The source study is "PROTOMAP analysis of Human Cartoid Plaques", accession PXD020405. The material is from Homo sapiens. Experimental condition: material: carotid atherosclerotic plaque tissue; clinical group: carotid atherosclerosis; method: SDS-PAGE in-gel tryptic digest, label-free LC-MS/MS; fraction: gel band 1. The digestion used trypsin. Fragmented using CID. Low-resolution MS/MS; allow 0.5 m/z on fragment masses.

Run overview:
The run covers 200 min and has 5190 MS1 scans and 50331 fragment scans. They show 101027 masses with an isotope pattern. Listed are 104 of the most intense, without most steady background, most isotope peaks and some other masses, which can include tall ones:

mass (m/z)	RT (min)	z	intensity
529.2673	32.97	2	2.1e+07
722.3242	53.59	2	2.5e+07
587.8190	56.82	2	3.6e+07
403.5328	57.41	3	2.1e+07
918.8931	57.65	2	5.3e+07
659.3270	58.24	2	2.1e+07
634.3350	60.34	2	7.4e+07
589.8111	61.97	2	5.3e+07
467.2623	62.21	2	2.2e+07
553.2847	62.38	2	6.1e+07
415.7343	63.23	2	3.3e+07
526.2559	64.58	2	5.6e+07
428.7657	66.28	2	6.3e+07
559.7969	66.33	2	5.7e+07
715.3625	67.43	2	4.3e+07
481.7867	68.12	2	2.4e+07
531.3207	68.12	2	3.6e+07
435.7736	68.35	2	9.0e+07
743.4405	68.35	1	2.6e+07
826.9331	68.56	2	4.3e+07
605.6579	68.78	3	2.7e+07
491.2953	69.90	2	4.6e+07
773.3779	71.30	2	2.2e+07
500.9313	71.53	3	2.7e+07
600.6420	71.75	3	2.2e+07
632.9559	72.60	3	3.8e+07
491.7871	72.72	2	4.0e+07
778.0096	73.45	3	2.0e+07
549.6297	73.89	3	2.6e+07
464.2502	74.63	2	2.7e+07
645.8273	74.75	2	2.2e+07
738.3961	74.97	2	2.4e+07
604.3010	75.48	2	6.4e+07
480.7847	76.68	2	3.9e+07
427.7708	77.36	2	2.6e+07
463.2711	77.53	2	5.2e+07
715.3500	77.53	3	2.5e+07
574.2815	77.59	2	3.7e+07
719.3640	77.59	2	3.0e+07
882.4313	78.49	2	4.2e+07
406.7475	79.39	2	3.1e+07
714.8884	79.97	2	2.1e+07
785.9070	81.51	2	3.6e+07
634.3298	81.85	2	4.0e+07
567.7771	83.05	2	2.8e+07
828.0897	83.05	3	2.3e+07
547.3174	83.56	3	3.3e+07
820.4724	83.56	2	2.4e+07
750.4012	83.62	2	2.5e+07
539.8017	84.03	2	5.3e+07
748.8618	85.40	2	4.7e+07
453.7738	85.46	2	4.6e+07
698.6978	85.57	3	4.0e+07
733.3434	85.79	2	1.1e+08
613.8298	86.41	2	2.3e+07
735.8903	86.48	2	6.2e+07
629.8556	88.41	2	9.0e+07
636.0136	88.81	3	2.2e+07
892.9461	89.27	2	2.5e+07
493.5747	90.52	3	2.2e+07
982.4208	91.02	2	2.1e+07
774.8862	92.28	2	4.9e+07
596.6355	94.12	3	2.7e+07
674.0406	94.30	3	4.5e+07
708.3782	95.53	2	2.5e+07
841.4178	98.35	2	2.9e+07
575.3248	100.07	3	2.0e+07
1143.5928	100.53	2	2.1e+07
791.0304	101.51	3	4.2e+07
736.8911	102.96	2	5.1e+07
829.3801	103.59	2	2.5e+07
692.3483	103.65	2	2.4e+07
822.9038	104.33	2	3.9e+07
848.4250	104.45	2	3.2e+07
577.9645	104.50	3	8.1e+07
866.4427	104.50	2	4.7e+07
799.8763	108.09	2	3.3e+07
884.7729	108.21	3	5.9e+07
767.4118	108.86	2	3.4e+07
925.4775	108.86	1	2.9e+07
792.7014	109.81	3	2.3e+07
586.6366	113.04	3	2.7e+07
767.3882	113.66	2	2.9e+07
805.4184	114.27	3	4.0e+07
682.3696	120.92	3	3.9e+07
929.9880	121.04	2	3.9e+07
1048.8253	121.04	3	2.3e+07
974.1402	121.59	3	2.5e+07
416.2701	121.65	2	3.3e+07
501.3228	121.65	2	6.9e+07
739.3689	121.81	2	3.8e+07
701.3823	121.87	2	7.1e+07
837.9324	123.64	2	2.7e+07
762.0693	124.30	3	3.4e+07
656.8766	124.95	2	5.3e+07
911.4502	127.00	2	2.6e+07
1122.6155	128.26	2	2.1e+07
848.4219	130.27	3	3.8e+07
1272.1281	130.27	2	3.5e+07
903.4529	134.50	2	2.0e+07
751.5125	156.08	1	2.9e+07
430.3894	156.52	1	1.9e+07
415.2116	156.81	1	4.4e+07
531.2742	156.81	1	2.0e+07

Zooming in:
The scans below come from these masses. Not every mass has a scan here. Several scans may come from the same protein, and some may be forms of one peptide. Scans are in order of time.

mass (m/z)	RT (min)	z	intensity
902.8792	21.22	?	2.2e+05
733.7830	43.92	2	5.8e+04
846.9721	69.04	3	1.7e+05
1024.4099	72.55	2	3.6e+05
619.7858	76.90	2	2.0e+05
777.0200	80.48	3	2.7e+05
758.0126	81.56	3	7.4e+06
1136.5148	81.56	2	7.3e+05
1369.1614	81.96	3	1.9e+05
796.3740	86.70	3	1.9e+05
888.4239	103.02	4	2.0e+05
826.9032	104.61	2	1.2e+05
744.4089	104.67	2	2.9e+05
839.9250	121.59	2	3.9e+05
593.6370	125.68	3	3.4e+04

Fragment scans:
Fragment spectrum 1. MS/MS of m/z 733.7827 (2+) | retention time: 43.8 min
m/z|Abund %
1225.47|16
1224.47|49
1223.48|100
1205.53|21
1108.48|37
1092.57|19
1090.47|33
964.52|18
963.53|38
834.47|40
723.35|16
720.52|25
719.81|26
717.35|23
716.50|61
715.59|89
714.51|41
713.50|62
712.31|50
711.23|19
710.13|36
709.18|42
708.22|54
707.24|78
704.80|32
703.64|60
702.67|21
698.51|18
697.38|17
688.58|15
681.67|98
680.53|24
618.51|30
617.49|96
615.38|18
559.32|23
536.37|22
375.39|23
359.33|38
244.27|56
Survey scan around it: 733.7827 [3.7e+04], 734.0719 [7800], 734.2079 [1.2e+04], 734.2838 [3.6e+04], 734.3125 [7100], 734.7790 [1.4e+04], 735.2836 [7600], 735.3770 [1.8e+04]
Potential peptides:
- DGSDEEDC[+57.0215]SIDPK (prob. 0.99)
Protein: Prolow-density lipoprotein receptor-related protein 1 (LRP1, Q07954)
Interpreted peaks: [(1223.48, "b11"), (244.27, "y2"), (1224.47, "b11 M+1"), (834.47, "y7"), (963.53, "y8"), (359.33, "y3"), (1108.48, "b10"), (1090.47, "b10-H2O"), (559.32, "y5"), (375.39, "b4"), (1205.53, "b11-H2O"), (1092.57, "y9"), (615.38, "b6-H2O"), (964.52, "y8 M+1")]

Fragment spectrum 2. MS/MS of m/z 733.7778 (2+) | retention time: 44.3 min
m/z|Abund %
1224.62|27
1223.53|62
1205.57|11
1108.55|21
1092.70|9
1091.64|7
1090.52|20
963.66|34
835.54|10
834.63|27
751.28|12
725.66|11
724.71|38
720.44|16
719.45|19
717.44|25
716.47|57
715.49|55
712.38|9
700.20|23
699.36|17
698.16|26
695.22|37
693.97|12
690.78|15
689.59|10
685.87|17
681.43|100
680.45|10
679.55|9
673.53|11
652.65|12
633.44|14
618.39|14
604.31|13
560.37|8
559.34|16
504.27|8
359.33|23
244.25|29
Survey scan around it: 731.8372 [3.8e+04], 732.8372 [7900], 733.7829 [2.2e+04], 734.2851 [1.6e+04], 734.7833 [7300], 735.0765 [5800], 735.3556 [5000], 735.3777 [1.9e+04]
The same precursor as scan 1 and at about the same time. Recurring here: that scan's b10, b11, y2, y3, y5, y7, y8 and y9.
Potential peptides:
- DGSDEEDC[+57.0215]SIDPK (prob. 0.90)
Protein: Prolow-density lipoprotein receptor-related protein 1 (LRP1, Q07954)
Interpreted peaks: [(1223.53, "b11"), (724.71, "precursor-H2O++"), (963.66, "y8"), (244.25, "y2"), (1224.62, "b11 M+1"), (834.63, "y7"), (359.33, "y3"), (1108.55, "b10"), (1090.52, "b10-H2O"), (719.45, "y6"), (559.34, "y5"), (633.44, "b6"), (604.31, "y10++"), (1205.57, "b11-H2O"), (835.54, "y7 M+1"), (1092.70, "y9"), (504.27, "b5"), (1091.64, "b10-H2O M+1")]

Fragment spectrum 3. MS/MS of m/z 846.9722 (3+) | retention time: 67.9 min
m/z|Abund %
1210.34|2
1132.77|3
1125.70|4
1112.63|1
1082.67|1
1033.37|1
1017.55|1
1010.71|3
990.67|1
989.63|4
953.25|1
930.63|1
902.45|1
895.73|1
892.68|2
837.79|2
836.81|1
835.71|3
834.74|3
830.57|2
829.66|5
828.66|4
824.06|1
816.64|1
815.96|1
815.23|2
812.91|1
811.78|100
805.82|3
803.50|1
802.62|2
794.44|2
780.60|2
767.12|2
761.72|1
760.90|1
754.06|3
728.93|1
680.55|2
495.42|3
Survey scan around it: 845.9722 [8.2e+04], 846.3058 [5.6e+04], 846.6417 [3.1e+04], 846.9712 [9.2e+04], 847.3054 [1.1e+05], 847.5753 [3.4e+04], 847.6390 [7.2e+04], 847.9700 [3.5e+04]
Potential peptides:
- C[+57.0215]DTEDDC[+71.0371]GDHSDEPPDC[+57.0215]PEFK (prob. 0.40)
Protein: Prolow-density lipoprotein receptor-related protein 1 (LRP1, Q07954), if the peptide is right
Interpreted peaks: [(989.63, "y8"), (1132.77, "y19++"), (495.42, "y8++"), (1010.71, "b17++"), (990.67, "y8 M+1")]

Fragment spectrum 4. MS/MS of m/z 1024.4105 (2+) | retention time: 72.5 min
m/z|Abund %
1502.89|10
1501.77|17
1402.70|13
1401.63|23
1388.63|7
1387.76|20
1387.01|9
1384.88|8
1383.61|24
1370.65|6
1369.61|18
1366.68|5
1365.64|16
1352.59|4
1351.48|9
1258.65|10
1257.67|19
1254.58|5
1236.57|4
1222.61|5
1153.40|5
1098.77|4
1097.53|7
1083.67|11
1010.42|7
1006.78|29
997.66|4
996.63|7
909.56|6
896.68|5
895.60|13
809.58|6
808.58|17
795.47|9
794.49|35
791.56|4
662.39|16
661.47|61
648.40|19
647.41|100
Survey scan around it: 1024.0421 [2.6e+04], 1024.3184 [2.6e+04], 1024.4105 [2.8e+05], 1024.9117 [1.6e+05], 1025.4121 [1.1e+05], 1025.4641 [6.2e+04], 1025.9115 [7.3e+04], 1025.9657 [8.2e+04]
Potential peptides:
- TC[+57.0215]ADVDEC[+71.0371]STTFPC[+57.0215]SQR (prob. 0.90)
Protein: Prolow-density lipoprotein receptor-related protein 1 (LRP1, Q07954)
Interpreted peaks: [(647.41, "y5"), (794.49, "y6"), (1383.61, "b12-H2O"), (1401.63, "b12"), (1257.67, "y10"), (648.40, "y5 M+1"), (1369.61, "y11-NH3"), (1501.77, "y12"), (662.39, "b6"), (895.60, "y7"), (1402.70, "b12 M+1"), (1083.67, "y9"), (1502.89, "y12 M+1"), (1258.65, "y10 M+1"), (795.47, "y6 M+1"), (996.63, "y8"), (1370.65, "y11-NH3 M+1"), (896.68, "y7 M+1"), (1153.40, "b10"), (1254.58, "b11"), (997.66, "y8 M+1"), (791.56, "b7"), (1236.57, "b11-H2O")]

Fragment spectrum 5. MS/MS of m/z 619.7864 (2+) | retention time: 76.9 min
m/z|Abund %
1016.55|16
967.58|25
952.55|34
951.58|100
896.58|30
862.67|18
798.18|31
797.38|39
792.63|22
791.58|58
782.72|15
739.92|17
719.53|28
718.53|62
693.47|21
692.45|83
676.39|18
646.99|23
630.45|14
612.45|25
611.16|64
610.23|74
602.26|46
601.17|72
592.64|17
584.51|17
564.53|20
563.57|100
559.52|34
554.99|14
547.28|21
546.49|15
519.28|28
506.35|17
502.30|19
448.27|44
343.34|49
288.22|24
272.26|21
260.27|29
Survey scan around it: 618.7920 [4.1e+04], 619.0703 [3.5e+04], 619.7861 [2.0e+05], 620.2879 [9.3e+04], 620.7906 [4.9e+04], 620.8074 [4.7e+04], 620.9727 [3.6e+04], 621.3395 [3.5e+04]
Potential peptides:
- C[+71.0371]LC[+57.0215]VEGYAPR (prob. 0.75)
Protein: Prolow-density lipoprotein receptor-related protein 1 (LRP1, Q07954), if the peptide is right
Interpreted peaks: [(563.57, "y5"), (951.58, "y8"), (692.45, "y6"), (791.58, "y7"), (343.34, "y3"), (448.27, "b3"), (952.55, "y8 M+1"), (896.58, "b7"), (260.27, "a2"), (519.28, "a4"), (967.58, "b8"), (288.22, "b2"), (792.63, "y7 M+1"), (547.28, "b4"), (272.26, "y2"), (693.47, "y6 M+1"), (564.53, "y5 M+1"), (676.39, "b5"), (506.35, "y4"), (546.49, "y5-NH3")]

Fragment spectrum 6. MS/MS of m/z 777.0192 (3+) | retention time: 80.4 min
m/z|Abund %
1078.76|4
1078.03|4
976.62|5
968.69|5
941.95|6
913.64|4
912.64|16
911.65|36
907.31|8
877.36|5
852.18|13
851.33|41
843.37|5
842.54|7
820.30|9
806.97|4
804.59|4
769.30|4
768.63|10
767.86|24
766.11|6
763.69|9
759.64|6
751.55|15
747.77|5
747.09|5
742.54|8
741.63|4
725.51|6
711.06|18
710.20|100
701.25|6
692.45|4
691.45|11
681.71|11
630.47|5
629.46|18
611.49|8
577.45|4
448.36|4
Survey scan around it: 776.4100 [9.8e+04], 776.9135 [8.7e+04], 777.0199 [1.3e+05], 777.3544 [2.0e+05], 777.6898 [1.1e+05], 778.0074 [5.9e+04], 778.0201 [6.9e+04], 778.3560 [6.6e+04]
Potential peptides:
- SGFHTVPGQPGC[+57.0215]QD[+57.0215]INEC[+57.0215]LR (prob. 0.40)
Protein: Prolow-density lipoprotein receptor-related protein 1 (LRP1, Q07954), if the peptide is right
Interpreted peaks: [(710.20, "y11++"), (851.33, "y14++"), (911.65, "b9"), (629.46, "b6"), (912.64, "b9 M+1"), (691.45, "y5"), (820.30, "b15++"), (763.69, "b14++"), (611.49, "b6-H2O"), (976.62, "y7"), (630.47, "b6 M+1"), (804.59, "y6"), (1078.03, "b19++"), (577.45, "y4"), (692.45, "y5 M+1"), (448.36, "y3")]

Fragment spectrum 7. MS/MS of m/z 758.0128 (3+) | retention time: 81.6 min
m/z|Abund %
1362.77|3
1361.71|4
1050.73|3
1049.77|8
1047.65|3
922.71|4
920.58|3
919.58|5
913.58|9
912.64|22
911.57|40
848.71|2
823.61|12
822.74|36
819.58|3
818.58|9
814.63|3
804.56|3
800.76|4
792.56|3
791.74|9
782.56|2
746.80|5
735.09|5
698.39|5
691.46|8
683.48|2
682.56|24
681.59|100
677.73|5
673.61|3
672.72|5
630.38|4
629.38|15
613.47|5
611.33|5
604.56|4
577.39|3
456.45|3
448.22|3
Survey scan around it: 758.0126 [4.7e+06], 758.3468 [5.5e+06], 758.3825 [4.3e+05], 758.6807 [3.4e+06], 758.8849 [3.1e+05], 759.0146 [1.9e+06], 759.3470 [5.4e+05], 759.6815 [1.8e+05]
Potential peptides:
- SGFHTVPGQPGC[+57.0215]QDINEC[+57.0215]LR (prob. 0.99)
Protein: Prolow-density lipoprotein receptor-related protein 1 (LRP1, Q07954)
Interpreted peaks: [(681.59, "y11++"), (911.57, "b9"), (822.74, "y14++"), (912.64, "b9 M+1"), (629.38, "b6"), (791.74, "b15++"), (1049.77, "b19++"), (691.46, "y5"), (919.58, "y7"), (735.09, "b14++"), (613.47, "b12++"), (611.33, "b6-H2O"), (630.38, "b6 M+1"), (922.71, "y16++"), (1361.71, "y11"), (456.45, "b9++"), (577.39, "y4"), (1362.77, "y11 M+1"), (920.58, "y7 M+1"), (448.22, "y3"), (804.56, "y6"), (782.56, "b15-H2O++"), (848.71, "b16++")]

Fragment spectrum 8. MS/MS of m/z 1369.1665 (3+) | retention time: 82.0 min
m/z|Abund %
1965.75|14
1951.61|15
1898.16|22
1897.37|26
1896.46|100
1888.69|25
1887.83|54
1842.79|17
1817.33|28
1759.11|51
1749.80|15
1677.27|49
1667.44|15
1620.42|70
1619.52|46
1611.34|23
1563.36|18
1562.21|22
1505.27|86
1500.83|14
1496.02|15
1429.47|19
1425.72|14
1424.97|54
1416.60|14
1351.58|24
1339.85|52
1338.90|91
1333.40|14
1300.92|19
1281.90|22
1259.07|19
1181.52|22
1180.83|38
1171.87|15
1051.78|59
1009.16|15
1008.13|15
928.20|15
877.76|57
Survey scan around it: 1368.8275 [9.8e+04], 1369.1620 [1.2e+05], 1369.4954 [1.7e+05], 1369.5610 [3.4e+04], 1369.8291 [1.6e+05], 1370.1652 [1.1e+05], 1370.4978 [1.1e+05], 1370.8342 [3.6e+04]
Potential peptides:
- WQC[+57.0215]DYDNDC[+57.0215]GDNSDEESC[+57.0215]TPRPC[+57.0215]SESEFSC[+57.0215]AN[+0.9840]GR (prob. 0.85)
Protein: Prolow-density lipoprotein receptor-related protein 1 (LRP1, Q07954)
Interpreted peaks: [(1896.46, "y32++"), (1338.90, "y23++"), (1505.27, "y26++"), (1051.78, "y18++"), (877.76, "y15++"), (1424.97, "y25++"), (1759.11, "y30++"), (1677.27, "y29++"), (1619.52, "y28++"), (1180.83, "y20++"), (1351.58, "b22++"), (1281.90, "y22++"), (1429.47, "b11"), (1749.80, "y30-H2O++"), (1496.02, "y26-H2O++")]

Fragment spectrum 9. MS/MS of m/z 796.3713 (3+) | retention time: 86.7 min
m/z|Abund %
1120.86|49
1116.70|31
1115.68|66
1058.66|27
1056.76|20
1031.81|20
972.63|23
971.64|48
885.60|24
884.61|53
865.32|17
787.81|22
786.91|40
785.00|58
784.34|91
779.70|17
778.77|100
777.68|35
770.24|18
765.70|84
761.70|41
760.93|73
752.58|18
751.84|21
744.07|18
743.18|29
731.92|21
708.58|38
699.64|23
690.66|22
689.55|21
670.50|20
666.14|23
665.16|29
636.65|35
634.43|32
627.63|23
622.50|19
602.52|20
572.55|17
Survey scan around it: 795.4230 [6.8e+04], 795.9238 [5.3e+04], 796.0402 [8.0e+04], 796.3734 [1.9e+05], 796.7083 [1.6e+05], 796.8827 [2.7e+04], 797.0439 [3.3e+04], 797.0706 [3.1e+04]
Potential peptides:
- KVAELEEEQSQGSSSYSDWVK with an M+1 precursor (prob. 0.55)
- KVAELEEEQSQ[+0.9840]GSSSYSDWVK (prob. 0.15)
- KVAELEEEQ[+0.9840]SQGSSSYSDWVK (prob. 0.15)
Protein: Microtubule-associated protein 1A (MAP1A, P78559)
Interpreted peaks (first sequence): [(1115.68, "y10"), (884.61, "y7"), (1120.86, "b20++"), (971.64, "y8"), (708.58, "b13++"), (636.65, "b11++"), (634.43, "y5"), (1116.70, "y10 M+1"), (743.18, "b14-H2O++"), (665.16, "b12++"), (1058.66, "y9"), (885.60, "y7 M+1"), (699.64, "b13-H2O++"), (627.63, "b11-H2O++"), (972.63, "y8 M+1"), (1056.76, "b9"), (670.50, "b6"), (622.50, "y11++"), (572.55, "b10++")]

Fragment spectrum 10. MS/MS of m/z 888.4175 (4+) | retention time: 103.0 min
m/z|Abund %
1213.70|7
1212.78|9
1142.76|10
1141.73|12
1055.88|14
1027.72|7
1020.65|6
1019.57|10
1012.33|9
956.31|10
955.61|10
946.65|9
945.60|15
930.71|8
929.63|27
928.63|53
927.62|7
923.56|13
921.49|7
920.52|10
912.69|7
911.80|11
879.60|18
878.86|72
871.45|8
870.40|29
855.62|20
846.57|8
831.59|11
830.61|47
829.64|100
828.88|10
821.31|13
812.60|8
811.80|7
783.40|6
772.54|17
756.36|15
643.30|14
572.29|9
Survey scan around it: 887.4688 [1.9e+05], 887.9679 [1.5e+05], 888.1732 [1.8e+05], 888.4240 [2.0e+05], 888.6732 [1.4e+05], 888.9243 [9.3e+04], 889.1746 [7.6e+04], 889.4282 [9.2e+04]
Potential peptides:
- DRWPEVSPEDTQ[+0.9840]SLSLSEESPSKETSLDVSSK (prob. 0.60)
- DRWPEVSPEDTQSLSLSEESPSKETSLDVSSK with an M+1 precursor (prob. 0.10)
Either deamidation, or the instrument picked a heavier isotope.
Protein: Microtubule-associated protein 1A (MAP1A, P78559), if the peptide is right
Interpreted peaks (first sequence): [(870.40, "b7"), (855.62, "y16++"), (1055.88, "y20++"), (923.56, "y26+++"), (821.31, "b14++"), (955.61, "y18++"), (1012.33, "y19++"), (871.45, "b7 M+1"), (846.57, "y16-H2O++"), (811.80, "y15++"), (783.40, "b6")]

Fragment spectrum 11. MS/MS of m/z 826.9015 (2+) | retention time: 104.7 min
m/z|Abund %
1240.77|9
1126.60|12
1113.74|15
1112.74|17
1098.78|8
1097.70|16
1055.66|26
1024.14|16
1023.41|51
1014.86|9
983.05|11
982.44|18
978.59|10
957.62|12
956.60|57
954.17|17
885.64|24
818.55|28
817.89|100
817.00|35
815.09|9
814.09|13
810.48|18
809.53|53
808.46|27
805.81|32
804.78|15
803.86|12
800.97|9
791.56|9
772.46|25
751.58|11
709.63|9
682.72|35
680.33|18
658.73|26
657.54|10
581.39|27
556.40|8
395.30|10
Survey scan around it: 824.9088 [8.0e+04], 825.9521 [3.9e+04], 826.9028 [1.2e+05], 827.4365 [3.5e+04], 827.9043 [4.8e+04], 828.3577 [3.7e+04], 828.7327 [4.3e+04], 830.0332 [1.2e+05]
Potential peptides:
- QGLNNAVALDFD[+57.0215]YR (prob. 0.60)
Protein: Prolow-density lipoprotein receptor-related protein 1 (LRP1, Q07954), if the peptide is right
Interpreted peaks: [(817.89, "precursor-H2O++"), (956.60, "y7"), (581.39, "b6-NH3"), (1055.66, "y8"), (772.46, "y5"), (885.64, "y6"), (1126.60, "y9"), (957.62, "y7 M+1"), (751.58, "b8-NH3"), (395.30, "b4-H2O"), (657.54, "y4"), (978.59, "b10-H2O"), (1240.77, "y10")]

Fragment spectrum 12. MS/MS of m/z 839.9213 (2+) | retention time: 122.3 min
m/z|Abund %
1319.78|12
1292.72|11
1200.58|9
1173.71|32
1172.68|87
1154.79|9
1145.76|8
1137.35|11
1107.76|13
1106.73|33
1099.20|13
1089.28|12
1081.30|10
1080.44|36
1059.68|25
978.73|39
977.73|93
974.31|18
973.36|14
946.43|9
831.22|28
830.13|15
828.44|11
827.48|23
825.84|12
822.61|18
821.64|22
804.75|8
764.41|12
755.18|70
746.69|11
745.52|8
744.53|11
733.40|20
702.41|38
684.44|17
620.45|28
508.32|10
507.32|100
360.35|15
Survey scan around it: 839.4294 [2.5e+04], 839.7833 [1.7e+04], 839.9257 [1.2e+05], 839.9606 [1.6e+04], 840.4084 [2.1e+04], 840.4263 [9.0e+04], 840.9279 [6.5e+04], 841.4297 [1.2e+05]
Potential peptides:
- AVTDE[+57.0215]EPFLIFANR (prob. 0.65)
- AVTD[+57.0215]EEPFLIFANR (prob. 0.15)
- AVTDEE[+57.0215]PFLIFANR (prob. 0.10)
These differ only in where the modification sits.
Protein: Prolow-density lipoprotein receptor-related protein 1 (LRP1, Q07954)
Interpreted peaks (first sequence): [(507.32, "y4"), (977.73, "y8"), (1172.68, "b10"), (755.18, "y12++"), (978.73, "y8 M+1"), (702.41, "b6"), (1106.73, "y9"), (1173.71, "b10 M+1"), (620.45, "y5"), (831.22, "precursor-H2O++"), (1059.68, "b9"), (733.40, "y6"), (684.44, "b6-H2O"), (360.35, "y3"), (1107.76, "y9 M+1"), (1319.78, "b11"), (1292.72, "y10"), (508.32, "y4 M+1"), (946.43, "b8"), (804.75, "y13++")]

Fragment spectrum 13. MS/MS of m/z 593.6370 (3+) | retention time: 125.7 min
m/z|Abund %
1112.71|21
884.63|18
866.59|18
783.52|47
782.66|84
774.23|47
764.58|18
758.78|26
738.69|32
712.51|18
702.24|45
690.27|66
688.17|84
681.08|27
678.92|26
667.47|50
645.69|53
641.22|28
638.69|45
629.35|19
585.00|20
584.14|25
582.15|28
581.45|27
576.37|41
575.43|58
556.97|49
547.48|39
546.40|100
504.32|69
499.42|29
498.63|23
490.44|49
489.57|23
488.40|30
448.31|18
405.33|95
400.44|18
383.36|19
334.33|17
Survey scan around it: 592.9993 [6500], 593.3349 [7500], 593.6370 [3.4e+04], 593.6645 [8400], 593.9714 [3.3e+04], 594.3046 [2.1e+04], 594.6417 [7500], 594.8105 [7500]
Potential peptides:
- ITWPN[+0.9840]GLTLDYVTER (prob. 0.90)
Protein: Prolow-density lipoprotein receptor-related protein 1 (LRP1, Q07954)
Interpreted peaks: [(405.33, "y3"), (688.17, "b12++"), (782.66, "y6 or y13++"), (504.32, "y4"), (690.27, "y12++"), (667.47, "y5"), (556.97, "b10++"), (638.69, "b11++"), (738.69, "b13++"), (681.08, "y12-H2O++"), (678.92, "b12-H2O++"), (584.14, "y10++"), (1112.71, "b10"), (383.36, "b7-H2O++ or b3-H2O"), (629.35, "b11-H2O++"), (448.31, "y7++"), (884.63, "b8"), (866.59, "b8-H2O"), (334.33, "y5++")]

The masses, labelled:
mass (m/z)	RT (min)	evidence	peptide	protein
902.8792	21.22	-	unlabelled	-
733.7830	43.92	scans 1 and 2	DGSDEEDC[+57.0215]SIDPK	LRP1
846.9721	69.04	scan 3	C[+57.0215]DTEDDC[+71.0371]GDHSDEPPDC[+57.0215]PEFK (only a guess)	LRP1, if the peptide is right
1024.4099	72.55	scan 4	TC[+57.0215]ADVDEC[+71.0371]STTFPC[+57.0215]SQR	LRP1
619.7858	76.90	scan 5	C[+71.0371]LC[+57.0215]VEGYAPR (uncertain)	LRP1, if the peptide is right
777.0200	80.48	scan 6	SGFHTVPGQPGC[+57.0215]QD[+57.0215]INEC[+57.0215]LR (only a guess)	LRP1, if the peptide is right
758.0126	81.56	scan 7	SGFHTVPGQPGC[+57.0215]QDINEC[+57.0215]LR	LRP1
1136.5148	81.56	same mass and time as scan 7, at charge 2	SGFHTVPGQPGC[+57.0215]QDINEC[+57.0215]LR	LRP1
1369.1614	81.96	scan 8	WQC[+57.0215]DYDNDC[+57.0215]GDNSDEESC[+57.0215]TPRPC[+57.0215]SESEFSC[+57.0215]AN[+0.9840]GR	LRP1
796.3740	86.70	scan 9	KVAELEEEQSQGSSSYSDWVK with an M+1 precursor (modification uncertain)	MAP1A
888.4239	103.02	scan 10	DRWPEVSPEDTQ[+0.9840]SLSLSEESPSKETSLDVSSK (uncertain)	MAP1A, if the peptide is right
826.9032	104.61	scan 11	QGLNNAVALDFD[+57.0215]YR (uncertain)	LRP1, if the peptide is right
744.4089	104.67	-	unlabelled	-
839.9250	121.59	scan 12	AVTDE[+57.0215]EPFLIFANR (site uncertain)	LRP1
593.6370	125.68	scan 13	ITWPN[+0.9840]GLTLDYVTER	LRP1

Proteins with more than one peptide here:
- Scans 1, 2, 4, 7, 8, 12 and 13: 6 peptides of Prolow-density lipoprotein receptor-related protein 1 (LRP1, Q07954). These scans cover residues 2979-2995, 3023-3036, 3188-3202, 3553-3586, 3769-3781 and 3811-3830 of its 4544 residues. Scans 3, 5, 6 and 11 may belong here too.